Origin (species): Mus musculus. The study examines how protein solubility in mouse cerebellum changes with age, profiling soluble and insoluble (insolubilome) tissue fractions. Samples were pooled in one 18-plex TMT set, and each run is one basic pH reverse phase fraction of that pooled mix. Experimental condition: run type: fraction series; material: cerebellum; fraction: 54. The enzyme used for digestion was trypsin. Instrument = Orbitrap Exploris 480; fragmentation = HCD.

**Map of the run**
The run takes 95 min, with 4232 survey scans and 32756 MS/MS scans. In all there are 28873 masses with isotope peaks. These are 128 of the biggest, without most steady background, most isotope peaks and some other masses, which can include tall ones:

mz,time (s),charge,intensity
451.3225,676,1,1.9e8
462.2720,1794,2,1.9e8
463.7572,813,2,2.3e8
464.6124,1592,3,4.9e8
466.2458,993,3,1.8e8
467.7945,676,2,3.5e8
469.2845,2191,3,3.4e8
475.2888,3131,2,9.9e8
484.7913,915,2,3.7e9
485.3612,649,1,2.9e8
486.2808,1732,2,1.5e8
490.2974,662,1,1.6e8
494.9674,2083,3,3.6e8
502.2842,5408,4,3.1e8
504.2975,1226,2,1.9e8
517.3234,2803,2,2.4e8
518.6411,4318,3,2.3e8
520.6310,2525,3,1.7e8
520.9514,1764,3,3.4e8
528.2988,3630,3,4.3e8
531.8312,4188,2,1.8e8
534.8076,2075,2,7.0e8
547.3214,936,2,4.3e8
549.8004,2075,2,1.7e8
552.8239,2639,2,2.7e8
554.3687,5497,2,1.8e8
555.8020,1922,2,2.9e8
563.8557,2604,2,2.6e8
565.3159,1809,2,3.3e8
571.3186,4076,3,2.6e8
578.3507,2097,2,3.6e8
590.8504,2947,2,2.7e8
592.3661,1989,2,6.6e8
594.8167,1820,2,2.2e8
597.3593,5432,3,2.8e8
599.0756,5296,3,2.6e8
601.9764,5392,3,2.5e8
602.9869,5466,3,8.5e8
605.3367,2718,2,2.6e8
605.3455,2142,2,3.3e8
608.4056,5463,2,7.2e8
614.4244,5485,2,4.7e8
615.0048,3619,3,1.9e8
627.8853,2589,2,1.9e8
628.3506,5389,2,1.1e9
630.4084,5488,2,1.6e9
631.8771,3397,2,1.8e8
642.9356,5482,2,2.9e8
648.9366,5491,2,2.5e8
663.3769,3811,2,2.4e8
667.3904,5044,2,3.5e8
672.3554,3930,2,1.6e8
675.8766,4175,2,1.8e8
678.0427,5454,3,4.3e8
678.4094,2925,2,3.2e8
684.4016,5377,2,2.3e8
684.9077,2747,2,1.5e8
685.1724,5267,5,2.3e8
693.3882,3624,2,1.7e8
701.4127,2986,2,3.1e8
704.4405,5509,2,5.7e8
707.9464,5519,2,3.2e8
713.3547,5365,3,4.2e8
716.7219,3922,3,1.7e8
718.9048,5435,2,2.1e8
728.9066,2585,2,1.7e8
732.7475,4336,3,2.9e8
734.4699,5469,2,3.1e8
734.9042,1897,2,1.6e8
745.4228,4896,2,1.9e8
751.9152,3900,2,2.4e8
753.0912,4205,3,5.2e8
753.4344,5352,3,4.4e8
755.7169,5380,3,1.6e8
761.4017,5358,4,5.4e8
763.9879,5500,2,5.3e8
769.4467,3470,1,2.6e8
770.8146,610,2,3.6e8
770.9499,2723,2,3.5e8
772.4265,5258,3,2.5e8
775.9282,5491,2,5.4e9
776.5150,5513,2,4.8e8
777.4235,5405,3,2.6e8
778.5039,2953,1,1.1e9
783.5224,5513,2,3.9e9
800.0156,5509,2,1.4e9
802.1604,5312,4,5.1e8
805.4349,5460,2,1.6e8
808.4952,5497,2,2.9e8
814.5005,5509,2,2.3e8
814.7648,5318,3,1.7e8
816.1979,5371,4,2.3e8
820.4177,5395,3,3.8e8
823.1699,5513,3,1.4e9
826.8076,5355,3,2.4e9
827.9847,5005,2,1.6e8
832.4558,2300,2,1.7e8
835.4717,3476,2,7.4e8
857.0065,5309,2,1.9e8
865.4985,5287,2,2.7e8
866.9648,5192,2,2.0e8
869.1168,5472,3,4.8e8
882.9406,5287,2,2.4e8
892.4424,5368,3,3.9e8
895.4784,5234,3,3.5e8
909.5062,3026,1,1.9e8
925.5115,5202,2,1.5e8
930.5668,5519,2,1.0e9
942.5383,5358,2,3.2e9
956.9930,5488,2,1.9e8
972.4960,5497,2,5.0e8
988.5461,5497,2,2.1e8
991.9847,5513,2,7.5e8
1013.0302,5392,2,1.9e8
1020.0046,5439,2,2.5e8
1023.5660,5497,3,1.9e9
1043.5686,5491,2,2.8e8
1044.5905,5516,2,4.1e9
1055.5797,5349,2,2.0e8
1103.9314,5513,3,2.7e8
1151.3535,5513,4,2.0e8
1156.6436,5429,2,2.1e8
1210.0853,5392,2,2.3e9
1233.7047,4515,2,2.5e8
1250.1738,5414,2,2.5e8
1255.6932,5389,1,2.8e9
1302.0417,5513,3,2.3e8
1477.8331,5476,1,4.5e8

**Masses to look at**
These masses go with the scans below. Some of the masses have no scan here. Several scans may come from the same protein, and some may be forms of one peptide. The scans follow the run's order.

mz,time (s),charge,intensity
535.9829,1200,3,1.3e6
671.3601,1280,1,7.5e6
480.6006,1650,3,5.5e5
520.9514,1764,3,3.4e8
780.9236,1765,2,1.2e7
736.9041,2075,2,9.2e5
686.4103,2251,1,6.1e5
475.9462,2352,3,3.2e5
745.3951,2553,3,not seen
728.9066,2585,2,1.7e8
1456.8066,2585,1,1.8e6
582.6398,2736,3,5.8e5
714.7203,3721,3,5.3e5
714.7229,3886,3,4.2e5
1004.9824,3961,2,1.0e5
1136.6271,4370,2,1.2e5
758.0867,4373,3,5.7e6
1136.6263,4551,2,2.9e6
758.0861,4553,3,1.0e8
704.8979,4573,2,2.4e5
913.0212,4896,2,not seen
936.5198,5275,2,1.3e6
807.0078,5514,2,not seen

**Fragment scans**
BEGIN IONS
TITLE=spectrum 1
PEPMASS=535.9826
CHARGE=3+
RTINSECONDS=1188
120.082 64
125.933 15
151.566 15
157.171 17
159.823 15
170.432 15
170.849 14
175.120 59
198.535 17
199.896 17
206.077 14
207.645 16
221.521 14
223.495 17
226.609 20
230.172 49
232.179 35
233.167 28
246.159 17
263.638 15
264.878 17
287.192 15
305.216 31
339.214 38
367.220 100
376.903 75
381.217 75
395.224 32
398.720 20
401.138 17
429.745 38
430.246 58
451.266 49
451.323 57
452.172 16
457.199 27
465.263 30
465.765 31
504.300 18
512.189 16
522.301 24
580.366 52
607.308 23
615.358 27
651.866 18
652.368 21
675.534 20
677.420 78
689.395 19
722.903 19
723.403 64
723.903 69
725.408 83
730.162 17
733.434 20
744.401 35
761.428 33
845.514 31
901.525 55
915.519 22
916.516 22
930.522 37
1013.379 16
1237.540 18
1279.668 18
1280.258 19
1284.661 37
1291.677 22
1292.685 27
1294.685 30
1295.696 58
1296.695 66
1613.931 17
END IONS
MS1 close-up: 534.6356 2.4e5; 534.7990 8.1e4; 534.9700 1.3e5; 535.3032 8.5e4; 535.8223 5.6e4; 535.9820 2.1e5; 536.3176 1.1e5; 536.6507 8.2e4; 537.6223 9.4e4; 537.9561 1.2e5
Assignments:
mz,ion
451.323,y1 +K[+304.2071]
580.366,y2 +E
677.420,y3 +P
339.214,y3^2
845.514,y5 +PA
761.428,b4
381.217,b4^2
429.745,b5^2 +P
465.263,b6^2 +A
615.358,b3-17
744.401,b4-17
733.434,a4
305.216,cleaved tag
465.765,b6^2+i
Assignment: [+304.2071]-RGNEPAPEK[+304.2071], probability 99%

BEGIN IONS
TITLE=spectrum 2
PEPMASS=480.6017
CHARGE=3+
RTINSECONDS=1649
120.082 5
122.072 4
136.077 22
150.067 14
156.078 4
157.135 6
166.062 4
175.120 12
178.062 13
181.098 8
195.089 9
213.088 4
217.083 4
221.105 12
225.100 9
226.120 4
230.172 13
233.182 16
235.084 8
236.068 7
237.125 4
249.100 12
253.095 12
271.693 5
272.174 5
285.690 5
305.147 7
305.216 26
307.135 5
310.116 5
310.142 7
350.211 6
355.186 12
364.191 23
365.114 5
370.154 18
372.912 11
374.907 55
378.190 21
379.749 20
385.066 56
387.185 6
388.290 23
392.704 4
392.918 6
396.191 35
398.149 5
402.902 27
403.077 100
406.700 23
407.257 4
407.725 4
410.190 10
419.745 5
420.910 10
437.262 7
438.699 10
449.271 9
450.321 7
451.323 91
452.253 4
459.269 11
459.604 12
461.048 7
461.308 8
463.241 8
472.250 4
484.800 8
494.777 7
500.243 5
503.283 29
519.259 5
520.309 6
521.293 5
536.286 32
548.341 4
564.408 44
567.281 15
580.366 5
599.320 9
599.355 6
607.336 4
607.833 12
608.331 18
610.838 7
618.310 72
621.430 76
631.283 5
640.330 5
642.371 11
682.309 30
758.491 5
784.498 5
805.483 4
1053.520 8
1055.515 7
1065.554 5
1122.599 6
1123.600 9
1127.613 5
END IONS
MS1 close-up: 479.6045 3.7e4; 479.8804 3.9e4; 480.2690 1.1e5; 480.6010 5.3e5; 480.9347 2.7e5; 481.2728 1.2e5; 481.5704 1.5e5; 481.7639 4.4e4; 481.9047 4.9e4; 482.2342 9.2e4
Assignments:
mz,ion
451.323,y1 +K[+304.2071]
564.408,y2 +L
621.430,y3 +G
758.491,y4 +H
379.749,y4^2
437.262,y5^2 +D
494.777,y6^2 +D
452.253,b1 +[+304.2071]-M[+15.9949]
567.281,b2 +D
682.309,b3 +D
410.190,b4^2 +H
438.699,b5^2 +G
503.283,b2-64
618.310,b3-64
459.269,precursor-64^3
310.116,internal DHG
305.216,cleaved tag
459.604,precursor-64^3+i
Assignment: [+304.2071]-M[+15.9949]DDHGLK[+304.2071], probability 99%

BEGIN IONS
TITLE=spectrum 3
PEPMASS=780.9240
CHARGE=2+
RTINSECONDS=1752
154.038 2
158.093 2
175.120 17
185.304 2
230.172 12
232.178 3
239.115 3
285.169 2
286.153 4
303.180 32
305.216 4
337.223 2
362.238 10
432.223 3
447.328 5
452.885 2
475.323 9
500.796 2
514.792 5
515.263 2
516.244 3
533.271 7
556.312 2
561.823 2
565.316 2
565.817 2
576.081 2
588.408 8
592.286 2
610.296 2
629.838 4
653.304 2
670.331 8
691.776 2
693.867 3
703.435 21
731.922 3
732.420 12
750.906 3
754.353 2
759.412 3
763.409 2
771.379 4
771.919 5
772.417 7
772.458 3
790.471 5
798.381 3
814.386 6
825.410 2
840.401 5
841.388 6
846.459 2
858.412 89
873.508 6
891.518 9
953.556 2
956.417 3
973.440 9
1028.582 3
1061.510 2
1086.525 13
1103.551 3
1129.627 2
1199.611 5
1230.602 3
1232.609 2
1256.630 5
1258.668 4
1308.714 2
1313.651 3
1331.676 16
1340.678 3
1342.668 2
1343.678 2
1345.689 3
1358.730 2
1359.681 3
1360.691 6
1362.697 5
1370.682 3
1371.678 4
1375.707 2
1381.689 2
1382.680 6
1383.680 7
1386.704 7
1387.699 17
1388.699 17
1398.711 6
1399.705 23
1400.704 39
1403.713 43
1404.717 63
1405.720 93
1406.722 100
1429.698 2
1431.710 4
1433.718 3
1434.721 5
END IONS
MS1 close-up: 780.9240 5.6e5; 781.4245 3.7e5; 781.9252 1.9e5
Assignments:
mz,ion
175.120,y1 +R
303.180,y2 +Q
432.223,y3 +E
533.271,y4 +T
670.331,y5 +H
771.379,y6 +T
858.412,y7 +S
973.440,y8 +D
1086.525,y9 +I
1199.611,y10 +I
362.238,b1 +[+304.2071]-G
475.323,b2 +I
588.408,b3 +I
703.435,b4 +D
790.471,b5 +S
891.518,b6 +T
1028.582,b7 +H
514.792,b7^2
1129.627,b8 +T
565.316,b8^2
1258.668,b9 +E
629.838,b9^2
693.867,b10^2 +Q
158.093,y1-17
285.169,y2-18
286.153,y2-17
515.263,y4-18
516.244,y4-17
653.304,y5-17
754.353,y6-17
840.401,y7-18
841.388,y7-17
956.417,y8-17
772.458,b5-18
873.508,b6-18
556.312,b8-18^2
447.328,a2
771.919,precursor-18^2
772.417,precursor-17^2
305.216,cleaved tag
565.817,b8^2+i
Assignment: [+304.2071]-GIIDSTHTEQR, probability 99%

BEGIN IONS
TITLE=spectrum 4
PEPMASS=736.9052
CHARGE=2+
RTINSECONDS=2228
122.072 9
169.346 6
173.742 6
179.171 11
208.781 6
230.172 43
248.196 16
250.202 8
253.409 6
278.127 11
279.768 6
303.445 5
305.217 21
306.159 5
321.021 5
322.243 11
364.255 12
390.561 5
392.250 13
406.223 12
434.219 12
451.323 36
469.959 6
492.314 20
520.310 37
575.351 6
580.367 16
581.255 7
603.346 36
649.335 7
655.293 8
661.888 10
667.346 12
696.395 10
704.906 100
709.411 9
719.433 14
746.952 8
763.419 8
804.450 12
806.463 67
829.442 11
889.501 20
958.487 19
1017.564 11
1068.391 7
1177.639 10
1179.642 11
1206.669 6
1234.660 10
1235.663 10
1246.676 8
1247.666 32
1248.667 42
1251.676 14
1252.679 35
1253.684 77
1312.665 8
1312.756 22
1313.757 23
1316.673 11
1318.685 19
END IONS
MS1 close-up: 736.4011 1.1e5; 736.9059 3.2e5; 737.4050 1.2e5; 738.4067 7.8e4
Assignments:
mz,ion
451.323,y1 +K[+304.2071]
580.367,y2 +E
709.411,y3 +E
806.463,y4 +P
392.250,b1 +[+304.2071]-S
520.310,b2 +Q
667.346,b3 +M[+15.9949]
889.501,y5-64
1017.564,y6-64
603.346,b3-64
649.335,b3-18
829.442,b5-64
958.487,b6-64
364.255,a1
492.314,a2
704.906,precursor-64^2
305.217,cleaved tag
Assignment: [+304.2071]-SQM[+15.9949]PEEK[+304.2071], probability 99%

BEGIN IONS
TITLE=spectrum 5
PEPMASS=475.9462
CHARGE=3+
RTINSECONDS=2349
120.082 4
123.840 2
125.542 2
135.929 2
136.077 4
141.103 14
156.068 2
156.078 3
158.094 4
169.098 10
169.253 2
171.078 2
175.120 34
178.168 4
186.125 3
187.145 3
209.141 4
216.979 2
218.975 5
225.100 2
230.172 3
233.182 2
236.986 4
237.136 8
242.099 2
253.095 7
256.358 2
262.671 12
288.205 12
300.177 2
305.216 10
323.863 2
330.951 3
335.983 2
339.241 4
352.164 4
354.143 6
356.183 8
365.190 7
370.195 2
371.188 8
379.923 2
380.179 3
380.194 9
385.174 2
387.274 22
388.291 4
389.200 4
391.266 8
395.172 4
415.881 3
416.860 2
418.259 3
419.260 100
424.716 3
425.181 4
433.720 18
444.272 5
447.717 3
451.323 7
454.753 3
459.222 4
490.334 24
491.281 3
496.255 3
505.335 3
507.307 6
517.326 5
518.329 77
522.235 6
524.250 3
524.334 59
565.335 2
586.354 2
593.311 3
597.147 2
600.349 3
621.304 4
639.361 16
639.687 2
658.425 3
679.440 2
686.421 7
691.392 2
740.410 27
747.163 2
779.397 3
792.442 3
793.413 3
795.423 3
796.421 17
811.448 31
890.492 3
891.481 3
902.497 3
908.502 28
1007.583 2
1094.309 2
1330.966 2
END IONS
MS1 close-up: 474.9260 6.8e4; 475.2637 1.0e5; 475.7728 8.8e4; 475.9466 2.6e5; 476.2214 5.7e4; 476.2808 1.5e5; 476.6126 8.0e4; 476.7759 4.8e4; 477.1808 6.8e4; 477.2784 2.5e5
Assignments:
mz,ion
175.120,y1 +R
288.205,y2 +I
387.274,y3 +V
524.334,y4 +H
262.671,y4^2
639.361,y5 +D
740.410,y6 +T
811.448,y7 +A
908.502,y8 +P
454.753,y8^2
419.260,b1 +[+304.2071]-N
518.329,b2 +V
686.421,b4 +PA
902.497,b6 +TD
158.094,y1-17
507.307,y4-17
890.492,y8-18
891.481,y8-17
391.266,a1
490.334,a2
658.425,a4
141.103,internal PA-28
169.098,internal PA
209.141,internal HV-28
225.100,internal DH-28
237.136,internal HV
253.095,internal DH
352.164,internal DHV
354.143,internal TDH
385.174,internal PATD
425.181,internal ATDH
522.235,internal PATDH
621.304,internal PATDHV
305.216,cleaved tag
Assignment: [+304.2071]-NVPATDHVIR, probability 99%

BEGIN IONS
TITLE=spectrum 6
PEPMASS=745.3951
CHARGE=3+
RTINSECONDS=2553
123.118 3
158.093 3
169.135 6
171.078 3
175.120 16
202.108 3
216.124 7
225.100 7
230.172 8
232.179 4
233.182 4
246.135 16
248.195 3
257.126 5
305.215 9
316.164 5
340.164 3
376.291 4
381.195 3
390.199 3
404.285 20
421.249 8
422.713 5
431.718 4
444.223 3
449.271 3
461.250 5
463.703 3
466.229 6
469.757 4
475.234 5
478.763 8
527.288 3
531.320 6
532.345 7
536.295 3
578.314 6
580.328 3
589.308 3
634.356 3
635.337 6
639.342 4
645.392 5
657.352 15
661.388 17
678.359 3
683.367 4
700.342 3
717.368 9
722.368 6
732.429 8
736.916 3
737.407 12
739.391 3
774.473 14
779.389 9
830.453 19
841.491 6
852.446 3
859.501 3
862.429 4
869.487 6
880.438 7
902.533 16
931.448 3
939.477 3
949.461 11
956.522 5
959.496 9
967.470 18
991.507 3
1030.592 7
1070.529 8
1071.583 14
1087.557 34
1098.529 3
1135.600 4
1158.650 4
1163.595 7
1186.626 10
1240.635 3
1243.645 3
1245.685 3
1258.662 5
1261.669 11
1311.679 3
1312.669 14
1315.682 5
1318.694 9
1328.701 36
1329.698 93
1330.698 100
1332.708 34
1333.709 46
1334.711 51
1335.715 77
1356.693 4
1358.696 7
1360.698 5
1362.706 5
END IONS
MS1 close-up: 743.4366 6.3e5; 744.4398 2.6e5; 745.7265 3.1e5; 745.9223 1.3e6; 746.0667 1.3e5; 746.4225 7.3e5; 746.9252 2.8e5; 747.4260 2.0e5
Assignments:
mz,ion
340.164,y3 +HSP
859.501,y5 +K[+304.2071]S
1071.583,y7 +PD
536.295,y7^2
634.356,y9^2 +PV
449.271,b2 +[+304.2071]-GS
578.314,b3 +E
635.337,b4 +G
722.368,b5 +S
779.389,b6 +G
880.438,b7 +T
967.470,b8 +S
1163.595,b10 +PV
841.491,y5-18
421.249,y5-18^2
956.522,y6-18
478.763,y6-18^2
527.288,y7-18^2
862.429,b7-18
949.461,b8-18
852.446,a7
939.477,a8
1135.600,a10
739.391,precursor-18^3
305.215,cleaved tag
Assignment: [+304.2071]-GSEGSGTSPVPDK[+304.2071]SHSP, probability 90%
Another precursor seems to contribute: [+304.2071]-VQELQQQSAR, charge 2, m/z 745.92; its peaks: y1 175.120, y4 461.250, b2 532.345, y5 589.308, b3 661.388, y6 717.368, b4 774.473, y7 830.453, b5 902.533, y8 959.496, b6 1030.592, y9 1087.557, b7 1158.650, b8 1245.685

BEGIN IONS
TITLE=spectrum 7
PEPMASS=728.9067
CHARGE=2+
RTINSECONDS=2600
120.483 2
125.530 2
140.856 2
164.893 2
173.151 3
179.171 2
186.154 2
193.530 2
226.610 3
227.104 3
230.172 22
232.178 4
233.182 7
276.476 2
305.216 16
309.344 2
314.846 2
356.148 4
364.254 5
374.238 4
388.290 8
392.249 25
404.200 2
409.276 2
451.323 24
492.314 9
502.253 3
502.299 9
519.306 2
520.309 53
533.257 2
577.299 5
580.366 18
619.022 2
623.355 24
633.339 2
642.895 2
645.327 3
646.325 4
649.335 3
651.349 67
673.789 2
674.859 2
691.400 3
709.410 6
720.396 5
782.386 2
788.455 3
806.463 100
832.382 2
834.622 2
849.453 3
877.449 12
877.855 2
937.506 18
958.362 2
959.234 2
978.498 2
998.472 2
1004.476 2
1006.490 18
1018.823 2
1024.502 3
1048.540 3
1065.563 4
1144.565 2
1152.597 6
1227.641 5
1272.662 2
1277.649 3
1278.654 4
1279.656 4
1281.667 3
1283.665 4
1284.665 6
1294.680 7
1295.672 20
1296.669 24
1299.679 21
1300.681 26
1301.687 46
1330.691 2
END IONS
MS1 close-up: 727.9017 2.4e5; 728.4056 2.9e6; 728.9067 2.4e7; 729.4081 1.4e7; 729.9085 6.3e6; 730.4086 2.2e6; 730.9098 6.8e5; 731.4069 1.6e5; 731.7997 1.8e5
Against scan 4, this peptide measures about 16.00 Da lighter. Recurring here: that scan's b1, b2, y1, y2, y3 and y4. Shifted by that mass: scan 4's b3 to 651.349.
Assignments:
mz,ion
451.323,y1 +K[+304.2071]
580.366,y2 +E
709.410,y3 +E
806.463,y4 +P
937.506,y5 +M
1065.563,y6 +Q
392.249,b1 +[+304.2071]-S
520.309,b2 +Q
651.349,b3 +M
877.449,b5 +PE
1006.490,b6 +E
691.400,y3-18
788.455,y4-18
1048.540,y6-17
502.299,b2-18
633.339,b3-18
364.254,a1
492.314,a2
623.355,a3
849.453,a5
978.498,a6
720.396,precursor-17^2
227.104,internal PE
356.148,internal PEE
305.216,cleaved tag
Assignment: [+304.2071]-SQMPEEK[+304.2071], probability 99%

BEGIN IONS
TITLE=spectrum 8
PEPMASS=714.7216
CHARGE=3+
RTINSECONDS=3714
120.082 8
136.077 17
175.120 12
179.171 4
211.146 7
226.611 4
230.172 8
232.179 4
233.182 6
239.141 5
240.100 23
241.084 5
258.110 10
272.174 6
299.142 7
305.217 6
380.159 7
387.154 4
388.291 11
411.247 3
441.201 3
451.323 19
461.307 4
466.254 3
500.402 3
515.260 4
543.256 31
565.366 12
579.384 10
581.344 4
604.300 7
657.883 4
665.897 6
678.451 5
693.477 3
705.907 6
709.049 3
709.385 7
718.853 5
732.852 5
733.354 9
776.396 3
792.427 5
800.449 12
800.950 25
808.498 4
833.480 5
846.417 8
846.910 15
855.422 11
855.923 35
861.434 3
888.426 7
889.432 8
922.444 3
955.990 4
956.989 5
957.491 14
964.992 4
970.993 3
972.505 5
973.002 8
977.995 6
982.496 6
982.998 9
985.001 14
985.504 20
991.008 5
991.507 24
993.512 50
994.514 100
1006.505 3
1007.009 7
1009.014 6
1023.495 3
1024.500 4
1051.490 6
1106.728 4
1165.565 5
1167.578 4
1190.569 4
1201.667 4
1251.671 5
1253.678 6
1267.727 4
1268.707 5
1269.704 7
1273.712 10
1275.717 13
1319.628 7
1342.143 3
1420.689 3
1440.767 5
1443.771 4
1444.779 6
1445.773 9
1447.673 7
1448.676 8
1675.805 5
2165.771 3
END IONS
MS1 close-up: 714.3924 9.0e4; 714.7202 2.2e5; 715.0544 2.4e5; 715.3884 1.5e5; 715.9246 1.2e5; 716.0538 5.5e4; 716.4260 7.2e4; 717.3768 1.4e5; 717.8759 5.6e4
Assignments:
mz,ion
451.323,y1 +K[+304.2071]
565.366,y2 +N
678.451,y3 +L
800.449,y10^2
258.110,b2 +[+42.0106]-SQ
387.154,b3 +E
543.256,b4 +R
888.426,b7 +PTF
1051.490,b8 +Y
604.300,b9^2 +R
732.852,b11^2 +QE
846.417,b13^2 +LN
240.100,b2-18
241.084,b2-17
1190.569,b9-17
1447.673,b11-17
515.260,a4
1023.495,a8
709.049,precursor-17^3
120.082,imm(F)
136.077,imm(Y)
305.217,cleaved tag
709.385,precursor-17^3+i
733.354,b11^2+i
1024.500,a8+i
1448.676,b11-17+i
Assignment: [+42.0106]-SQERPTFYRQELNK[+304.2071], probability 99%

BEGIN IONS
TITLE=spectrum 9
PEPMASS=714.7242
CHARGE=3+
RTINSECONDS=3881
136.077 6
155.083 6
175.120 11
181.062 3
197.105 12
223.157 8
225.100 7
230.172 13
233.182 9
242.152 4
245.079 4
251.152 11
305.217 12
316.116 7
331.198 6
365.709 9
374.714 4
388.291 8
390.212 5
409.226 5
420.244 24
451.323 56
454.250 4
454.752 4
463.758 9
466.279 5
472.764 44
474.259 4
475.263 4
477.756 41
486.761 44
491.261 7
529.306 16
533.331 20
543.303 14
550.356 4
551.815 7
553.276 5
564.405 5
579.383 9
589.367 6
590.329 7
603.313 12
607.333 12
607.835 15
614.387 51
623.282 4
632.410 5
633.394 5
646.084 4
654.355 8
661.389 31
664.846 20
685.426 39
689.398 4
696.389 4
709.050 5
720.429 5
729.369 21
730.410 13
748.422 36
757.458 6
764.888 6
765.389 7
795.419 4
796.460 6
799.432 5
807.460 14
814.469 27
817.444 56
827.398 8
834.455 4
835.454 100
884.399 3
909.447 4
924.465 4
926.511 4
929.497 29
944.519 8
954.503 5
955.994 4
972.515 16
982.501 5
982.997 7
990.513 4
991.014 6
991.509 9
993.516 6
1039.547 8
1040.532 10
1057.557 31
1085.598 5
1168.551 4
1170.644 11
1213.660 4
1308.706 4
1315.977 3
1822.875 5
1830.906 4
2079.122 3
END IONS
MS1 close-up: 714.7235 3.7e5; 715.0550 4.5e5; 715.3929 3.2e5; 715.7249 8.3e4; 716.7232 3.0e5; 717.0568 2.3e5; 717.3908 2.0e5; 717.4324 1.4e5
Assignments:
mz,ion
451.323,y1 +K[+304.2071]
614.387,y2 +Y
685.426,y3 +A
814.469,y4 +E
929.497,y5 +D
1057.557,y6 +Q
1170.644,y7 +L
654.355,y8^2 +H
420.244,b1 +[+304.2071]-D
533.331,b2 +L
661.389,b3 +Q
748.422,b4 +S
835.454,b5 +S
972.515,b6 +H
486.761,b6^2
1085.598,b7 +L
543.303,b7^2
1213.660,b8 +Q
607.333,b8^2
664.846,b9^2 +D
729.369,b10^2 +E
764.888,b11^2 +A
796.460,y4-18
1039.547,y6-18
1040.532,y6-17
730.410,b4-18
817.444,b5-18
954.503,b6-18
477.756,b6-18^2
633.394,a3
720.429,a4
807.460,a5
944.519,a6
709.050,precursor-17^3
197.105,internal SH-28
223.157,internal HL-28
225.100,internal SH
242.152,internal LQ
245.079,internal DE
251.152,internal HL
316.116,internal DEA
136.077,imm(Y)
305.217,cleaved tag
607.835,b8^2+i
765.389,b11^2+i
Assignment: [+304.2071]-DLQSSHLQDEAYK[+304.2071], probability 99%

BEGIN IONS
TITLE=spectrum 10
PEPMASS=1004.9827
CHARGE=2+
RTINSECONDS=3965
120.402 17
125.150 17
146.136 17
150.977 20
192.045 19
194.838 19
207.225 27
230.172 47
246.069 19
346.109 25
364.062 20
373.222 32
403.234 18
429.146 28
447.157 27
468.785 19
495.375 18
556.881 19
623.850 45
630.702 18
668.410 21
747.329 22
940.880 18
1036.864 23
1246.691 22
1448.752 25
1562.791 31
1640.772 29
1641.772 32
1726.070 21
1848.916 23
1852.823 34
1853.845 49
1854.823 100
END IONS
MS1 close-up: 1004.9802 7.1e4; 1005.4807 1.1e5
Assignments:
mz,ion
1246.691,y7
623.850,y7^2
1448.752,y9 +SD
1562.791,y10 +N
346.109,b3 +[+42.0106]-GDM
447.157,b4 +T
429.146,b4-18
Assignment: [+42.0106]-GDMTNSDFYSK[+304.2071]NQR, probability 90%

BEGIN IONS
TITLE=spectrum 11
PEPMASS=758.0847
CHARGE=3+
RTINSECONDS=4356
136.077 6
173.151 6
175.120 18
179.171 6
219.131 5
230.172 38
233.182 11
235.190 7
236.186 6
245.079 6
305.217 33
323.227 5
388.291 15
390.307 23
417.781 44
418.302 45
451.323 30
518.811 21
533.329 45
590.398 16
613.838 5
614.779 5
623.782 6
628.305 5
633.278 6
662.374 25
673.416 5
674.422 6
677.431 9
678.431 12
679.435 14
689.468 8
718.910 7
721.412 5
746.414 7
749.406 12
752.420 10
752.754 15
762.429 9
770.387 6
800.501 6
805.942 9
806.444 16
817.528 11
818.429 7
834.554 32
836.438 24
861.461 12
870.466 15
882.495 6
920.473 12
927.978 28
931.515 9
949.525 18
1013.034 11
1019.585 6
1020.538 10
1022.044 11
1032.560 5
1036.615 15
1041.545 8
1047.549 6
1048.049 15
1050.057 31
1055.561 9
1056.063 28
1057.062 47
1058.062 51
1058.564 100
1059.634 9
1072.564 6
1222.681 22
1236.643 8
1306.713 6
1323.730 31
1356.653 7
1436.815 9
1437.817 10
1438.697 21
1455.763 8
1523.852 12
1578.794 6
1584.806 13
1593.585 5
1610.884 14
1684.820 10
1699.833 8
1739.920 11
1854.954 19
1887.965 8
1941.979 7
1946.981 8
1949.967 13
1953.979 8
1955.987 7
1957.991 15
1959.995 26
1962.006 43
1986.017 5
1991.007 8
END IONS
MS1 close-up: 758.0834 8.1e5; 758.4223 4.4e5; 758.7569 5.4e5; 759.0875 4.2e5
Assignments:
mz,ion
451.323,y1 +K[+304.2071]
834.554,y4 +QVR
417.781,y4^2
1036.615,y6 +SD
518.811,y6^2
1222.681,y8 +GE
1323.730,y9 +T
1436.815,y10 +L
718.910,y10^2
1523.852,y11 +S
762.429,y11^2
1610.884,y12 +S
805.942,y12^2
1739.920,y13 +E
870.466,y13^2
1854.954,y14 +D
927.978,y14^2
418.302,b1 +[+304.2071]-I
533.329,b2 +D
662.374,b3 +E
749.406,b4 +S
836.438,b5 +S
949.525,b6 +L
1236.643,b9 +TGE
1438.697,b11 +SD
590.398,y2-17
689.468,y3-17
817.528,y4-17
1019.585,y6-17
1306.713,y9-17
861.461,y13-18^2
818.429,b5-18
931.515,b6-18
1032.560,b7-18
390.307,a1
721.412,a4
245.079,internal DE
305.217,cleaved tag
806.444,y12^2+i
1437.817,y10+i
Assignment: [+304.2071]-IDESSLTGESDQVRK[+304.2071], probability 99%

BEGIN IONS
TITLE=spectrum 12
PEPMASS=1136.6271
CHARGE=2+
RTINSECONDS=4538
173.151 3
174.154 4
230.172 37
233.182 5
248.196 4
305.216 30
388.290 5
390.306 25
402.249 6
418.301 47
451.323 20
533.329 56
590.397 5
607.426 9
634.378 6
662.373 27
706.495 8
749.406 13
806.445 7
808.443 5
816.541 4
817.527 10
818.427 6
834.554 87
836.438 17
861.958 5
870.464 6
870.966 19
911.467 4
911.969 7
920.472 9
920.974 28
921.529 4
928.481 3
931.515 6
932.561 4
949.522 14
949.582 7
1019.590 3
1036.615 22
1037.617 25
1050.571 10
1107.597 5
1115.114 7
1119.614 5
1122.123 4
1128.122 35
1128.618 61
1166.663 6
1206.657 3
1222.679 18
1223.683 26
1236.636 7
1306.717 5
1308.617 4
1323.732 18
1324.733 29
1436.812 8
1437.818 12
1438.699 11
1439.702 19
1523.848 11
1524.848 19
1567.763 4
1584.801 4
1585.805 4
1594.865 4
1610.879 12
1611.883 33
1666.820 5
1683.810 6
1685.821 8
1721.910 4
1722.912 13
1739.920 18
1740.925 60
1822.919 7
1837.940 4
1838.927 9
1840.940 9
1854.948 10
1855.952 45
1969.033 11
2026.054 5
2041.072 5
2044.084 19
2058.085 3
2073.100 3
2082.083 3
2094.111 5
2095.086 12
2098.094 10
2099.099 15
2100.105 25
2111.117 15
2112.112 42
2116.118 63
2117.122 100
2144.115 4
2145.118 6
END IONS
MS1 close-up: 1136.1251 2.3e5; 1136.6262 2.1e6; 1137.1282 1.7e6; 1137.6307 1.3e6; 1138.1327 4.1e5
The same neutral mass as scan 11, at another charge, but 3 min later. The peaks in common include scan 11's y8, y9, y10, y11, y12, y13, y13^2 and y14.
Assignments:
mz,ion
451.323,y1 +K[+304.2071]
607.426,y2 +R
706.495,y3 +V
834.554,y4 +Q
949.582,y5 +D
1036.615,y6 +S
1222.679,y8 +GE
1323.732,y9 +T
1436.812,y10 +L
1523.848,y11 +S
1610.879,y12 +S
1739.920,y13 +E
870.464,y13^2
1854.948,y14 +D
418.301,b1 +[+304.2071]-I
533.329,b2 +D
662.373,b3 +E
749.406,b4 +S
836.438,b5 +S
949.522,b6 +L
1050.571,b7 +T
1107.597,b8 +G
1236.636,b9 +E
1438.699,b11 +SD
911.467,b14^2 +QVR
590.397,y2-17
816.541,y4-18
817.527,y4-17
932.561,y5-17
1019.590,y6-17
1721.910,y13-18
861.958,y13-17^2
818.427,b5-18
931.515,b6-18
390.306,a1
634.378,a3
808.443,a5
921.529,a6
1128.122,precursor-17^2
305.216,cleaved tag
911.969,b14^2+i
1037.617,y6+i
1128.618,precursor-17^2+i
1223.683,y8+i
1324.733,y9+i
1437.818,y10+i
1524.848,y11+i
Assignment: [+304.2071]-IDESSLTGESDQVRK[+304.2071], probability 99%

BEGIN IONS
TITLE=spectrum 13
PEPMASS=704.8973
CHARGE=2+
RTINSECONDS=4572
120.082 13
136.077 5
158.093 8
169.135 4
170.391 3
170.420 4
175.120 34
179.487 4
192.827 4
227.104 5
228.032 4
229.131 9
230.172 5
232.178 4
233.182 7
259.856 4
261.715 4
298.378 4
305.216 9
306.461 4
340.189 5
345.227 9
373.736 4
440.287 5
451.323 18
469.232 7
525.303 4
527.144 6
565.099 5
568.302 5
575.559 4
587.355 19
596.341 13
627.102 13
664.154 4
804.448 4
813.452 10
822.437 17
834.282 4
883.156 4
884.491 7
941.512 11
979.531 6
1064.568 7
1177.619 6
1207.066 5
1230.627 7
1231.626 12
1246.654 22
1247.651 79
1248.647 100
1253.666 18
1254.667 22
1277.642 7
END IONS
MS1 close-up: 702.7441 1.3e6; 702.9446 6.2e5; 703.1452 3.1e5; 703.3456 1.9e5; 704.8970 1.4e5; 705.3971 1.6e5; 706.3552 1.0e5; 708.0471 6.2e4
Assignments:
mz,ion
175.120,y1 +R
345.227,y3 +VA
587.355,y5 +LE
813.452,y7 +PE
884.491,y8 +A
941.512,y9 +G
525.303,b2 +[+304.2071]-YG
596.341,b3 +A
822.437,b5 +PE
1064.568,b7 +LE
158.093,y1-17
229.131,y2-17
440.287,a1
340.189,internal PEL
469.232,internal PELE
568.302,internal PELEV
136.077,imm(Y)
305.216,cleaved tag
Assignment: [+304.2071]-YGAPELEVAR, probability 99%

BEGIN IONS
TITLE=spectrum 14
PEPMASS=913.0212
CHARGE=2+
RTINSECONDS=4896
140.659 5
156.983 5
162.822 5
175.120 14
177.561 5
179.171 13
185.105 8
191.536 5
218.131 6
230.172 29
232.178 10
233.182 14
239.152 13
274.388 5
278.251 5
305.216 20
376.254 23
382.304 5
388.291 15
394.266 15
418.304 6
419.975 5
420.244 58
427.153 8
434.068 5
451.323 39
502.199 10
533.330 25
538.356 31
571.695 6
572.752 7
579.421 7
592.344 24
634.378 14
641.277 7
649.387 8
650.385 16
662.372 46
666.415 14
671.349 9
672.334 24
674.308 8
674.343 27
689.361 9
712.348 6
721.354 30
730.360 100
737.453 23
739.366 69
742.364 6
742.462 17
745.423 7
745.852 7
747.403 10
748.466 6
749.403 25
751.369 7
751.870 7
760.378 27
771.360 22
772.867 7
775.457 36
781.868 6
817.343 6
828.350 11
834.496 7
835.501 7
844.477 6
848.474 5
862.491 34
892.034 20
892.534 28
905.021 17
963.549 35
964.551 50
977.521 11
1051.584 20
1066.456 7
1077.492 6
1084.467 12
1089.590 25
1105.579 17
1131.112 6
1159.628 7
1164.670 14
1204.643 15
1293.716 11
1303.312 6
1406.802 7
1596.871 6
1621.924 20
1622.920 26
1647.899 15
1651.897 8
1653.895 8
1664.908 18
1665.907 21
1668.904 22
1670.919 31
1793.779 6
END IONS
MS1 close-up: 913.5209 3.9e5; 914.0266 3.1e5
Assignments:
mz,ion
451.323,y1 +K[+304.2071]
538.356,y2 +S
666.415,y3 +Q
737.453,y4 +A
963.549,y6 +PE
420.244,b1 +[+304.2071]-D
533.330,b2 +I
662.372,b3 +E
775.457,b4 +L
862.491,b5 +S
1159.628,b8 +PEA
649.387,y3-17
844.477,b5-18
634.378,a3
834.496,a5
305.216,cleaved tag
835.501,a5+i
Assignment: [+304.2071]-DIELSPEAQSK[+304.2071], probability 99%

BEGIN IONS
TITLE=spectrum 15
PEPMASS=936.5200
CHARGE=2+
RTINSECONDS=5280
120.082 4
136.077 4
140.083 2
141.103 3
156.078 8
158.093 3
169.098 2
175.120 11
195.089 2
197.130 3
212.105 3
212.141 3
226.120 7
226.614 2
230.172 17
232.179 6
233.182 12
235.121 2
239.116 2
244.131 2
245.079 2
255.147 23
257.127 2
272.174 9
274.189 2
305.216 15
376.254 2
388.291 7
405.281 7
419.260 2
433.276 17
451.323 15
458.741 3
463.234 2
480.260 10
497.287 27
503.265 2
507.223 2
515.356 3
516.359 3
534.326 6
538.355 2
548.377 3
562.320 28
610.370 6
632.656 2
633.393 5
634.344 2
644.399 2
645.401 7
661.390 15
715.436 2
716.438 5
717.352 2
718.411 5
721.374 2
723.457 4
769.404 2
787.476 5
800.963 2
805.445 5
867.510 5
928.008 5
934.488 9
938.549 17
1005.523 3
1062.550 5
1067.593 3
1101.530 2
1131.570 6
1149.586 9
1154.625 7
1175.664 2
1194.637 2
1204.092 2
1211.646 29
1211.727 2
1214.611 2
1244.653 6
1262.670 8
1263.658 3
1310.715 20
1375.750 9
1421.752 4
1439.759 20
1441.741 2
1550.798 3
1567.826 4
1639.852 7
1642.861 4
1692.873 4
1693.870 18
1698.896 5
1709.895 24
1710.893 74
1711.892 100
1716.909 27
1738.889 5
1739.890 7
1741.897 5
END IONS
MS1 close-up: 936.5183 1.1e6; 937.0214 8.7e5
Assignments:
mz,ion
175.120,y1 +R
272.174,y2 +P
497.287,y4 +PQ
610.370,y5 +L
723.457,y6 +L
867.510,y8 +GS
938.549,y9 +A
1067.593,y10 +E
1154.625,y11 +S
1211.646,y12 +G
1310.715,y13 +V
1439.759,y14 +E
433.276,b1 +[+304.2071]-Q
562.320,b2 +E
661.390,b3 +V
718.411,b4 +G
805.445,b5 +S
934.488,b6 +E
1005.523,b7 +A
1062.550,b8 +G
1149.586,b9 +S
1262.670,b10 +L
1375.750,b11 +L
158.093,y1-17
255.147,y2-17
480.260,y4-17
1421.752,y14-18
1131.570,b9-18
1244.653,b10-18
405.281,a1
534.326,a2
633.393,a3
928.008,precursor-17^2
226.120,internal PQ
244.131,internal VGS
305.216,cleaved tag
Assignment: [+304.2071]-QEVGSEAGSLLPQPR, probability 99%

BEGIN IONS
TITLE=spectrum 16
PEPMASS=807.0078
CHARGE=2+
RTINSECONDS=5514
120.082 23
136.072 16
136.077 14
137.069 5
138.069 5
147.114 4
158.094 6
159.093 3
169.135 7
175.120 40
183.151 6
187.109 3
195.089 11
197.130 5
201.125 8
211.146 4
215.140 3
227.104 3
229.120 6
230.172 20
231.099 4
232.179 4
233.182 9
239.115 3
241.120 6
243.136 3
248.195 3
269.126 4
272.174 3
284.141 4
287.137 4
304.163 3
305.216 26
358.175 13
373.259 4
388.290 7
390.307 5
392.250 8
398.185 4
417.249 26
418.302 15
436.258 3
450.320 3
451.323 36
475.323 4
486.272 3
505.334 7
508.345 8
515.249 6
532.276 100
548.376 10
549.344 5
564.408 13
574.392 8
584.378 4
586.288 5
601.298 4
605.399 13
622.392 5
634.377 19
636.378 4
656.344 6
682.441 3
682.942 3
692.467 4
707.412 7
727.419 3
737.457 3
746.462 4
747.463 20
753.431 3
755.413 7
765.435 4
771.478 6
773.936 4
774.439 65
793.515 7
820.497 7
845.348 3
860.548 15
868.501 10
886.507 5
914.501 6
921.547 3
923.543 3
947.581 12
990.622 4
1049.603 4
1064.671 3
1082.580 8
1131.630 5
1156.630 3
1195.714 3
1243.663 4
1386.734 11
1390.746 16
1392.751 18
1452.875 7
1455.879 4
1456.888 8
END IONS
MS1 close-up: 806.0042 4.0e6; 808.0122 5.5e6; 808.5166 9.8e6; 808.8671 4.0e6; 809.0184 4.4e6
Assignments:
mz,ion
451.323,y1 +K[+304.2071]
564.408,y2 +L
692.467,y3 +Q
793.515,y4 +T
1064.671,y7 +SAL
1195.714,y8 +M
418.302,b1 +[+304.2071]-L
549.344,b2 +M
636.378,b3 +S
707.412,b4 +A
820.497,b5 +L
921.547,b6 +T
1049.603,b7 +Q
390.307,a1
305.216,cleaved tag
Assignment: [+304.2071]-LMSALTQLK[+304.2071], probability 90%

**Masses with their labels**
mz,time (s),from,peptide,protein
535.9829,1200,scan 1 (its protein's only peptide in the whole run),[+304.2071]-RGNEPAPEK[+304.2071],Smap2 (rests on one peptide)
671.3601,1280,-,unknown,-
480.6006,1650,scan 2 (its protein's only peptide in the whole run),[+304.2071]-M[+15.9949]DDHGLK[+304.2071],Zc3hav1 (rests on one peptide)
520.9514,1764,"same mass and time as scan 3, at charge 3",[+304.2071]-GIIDSTHTEQR,Atp2b2
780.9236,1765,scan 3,[+304.2071]-GIIDSTHTEQR,Atp2b2
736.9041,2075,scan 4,[+304.2071]-SQM[+15.9949]PEEK[+304.2071],Atp2b2
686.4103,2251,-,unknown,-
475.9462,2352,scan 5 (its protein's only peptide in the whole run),[+304.2071]-NVPATDHVIR,Nrg2 (rests on one peptide)
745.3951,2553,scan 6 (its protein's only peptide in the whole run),[+304.2071]-GSEGSGTSPVPDK[+304.2071]SHSP,Mrps2 (rests on one peptide)
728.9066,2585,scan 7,[+304.2071]-SQMPEEK[+304.2071],Atp2b2
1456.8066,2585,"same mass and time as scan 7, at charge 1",[+304.2071]-SQMPEEK[+304.2071],Atp2b2
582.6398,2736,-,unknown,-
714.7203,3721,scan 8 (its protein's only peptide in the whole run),[+42.0106]-SQERPTFYRQELNK[+304.2071],Mapk14 (rests on one peptide)
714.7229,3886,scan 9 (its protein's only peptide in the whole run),[+304.2071]-DLQSSHLQDEAYK[+304.2071],Zfp941 (rests on one peptide)
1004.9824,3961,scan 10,[+42.0106]-GDMTNSDFYSK[+304.2071]NQR,Atp2b2
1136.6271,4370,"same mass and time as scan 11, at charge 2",[+304.2071]-IDESSLTGESDQVRK[+304.2071],Atp2b2
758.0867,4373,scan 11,[+304.2071]-IDESSLTGESDQVRK[+304.2071],Atp2b2
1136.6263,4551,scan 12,[+304.2071]-IDESSLTGESDQVRK[+304.2071],Atp2b2
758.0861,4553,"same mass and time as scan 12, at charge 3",[+304.2071]-IDESSLTGESDQVRK[+304.2071],Atp2b2
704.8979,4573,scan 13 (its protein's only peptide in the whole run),[+304.2071]-YGAPELEVAR,Serinc5 (rests on one peptide)
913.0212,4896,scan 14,[+304.2071]-DIELSPEAQSK[+304.2071],Mthfd1l
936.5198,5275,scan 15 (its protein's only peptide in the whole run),[+304.2071]-QEVGSEAGSLLPQPR,Tfap2b (rests on one peptide)
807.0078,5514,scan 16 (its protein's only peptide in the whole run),[+304.2071]-LMSALTQLK[+304.2071],Dab2ip (rests on one peptide)

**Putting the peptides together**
- Scans 3, 4, 7, 10, 11 and 12: 4 peptides of Plasma membrane calcium-transporting ATPase 2 (Atp2b2, Q9R0K7). These scans cover residues 2-15, 236-250, 544-550 and 757-767 of its 1198 residues.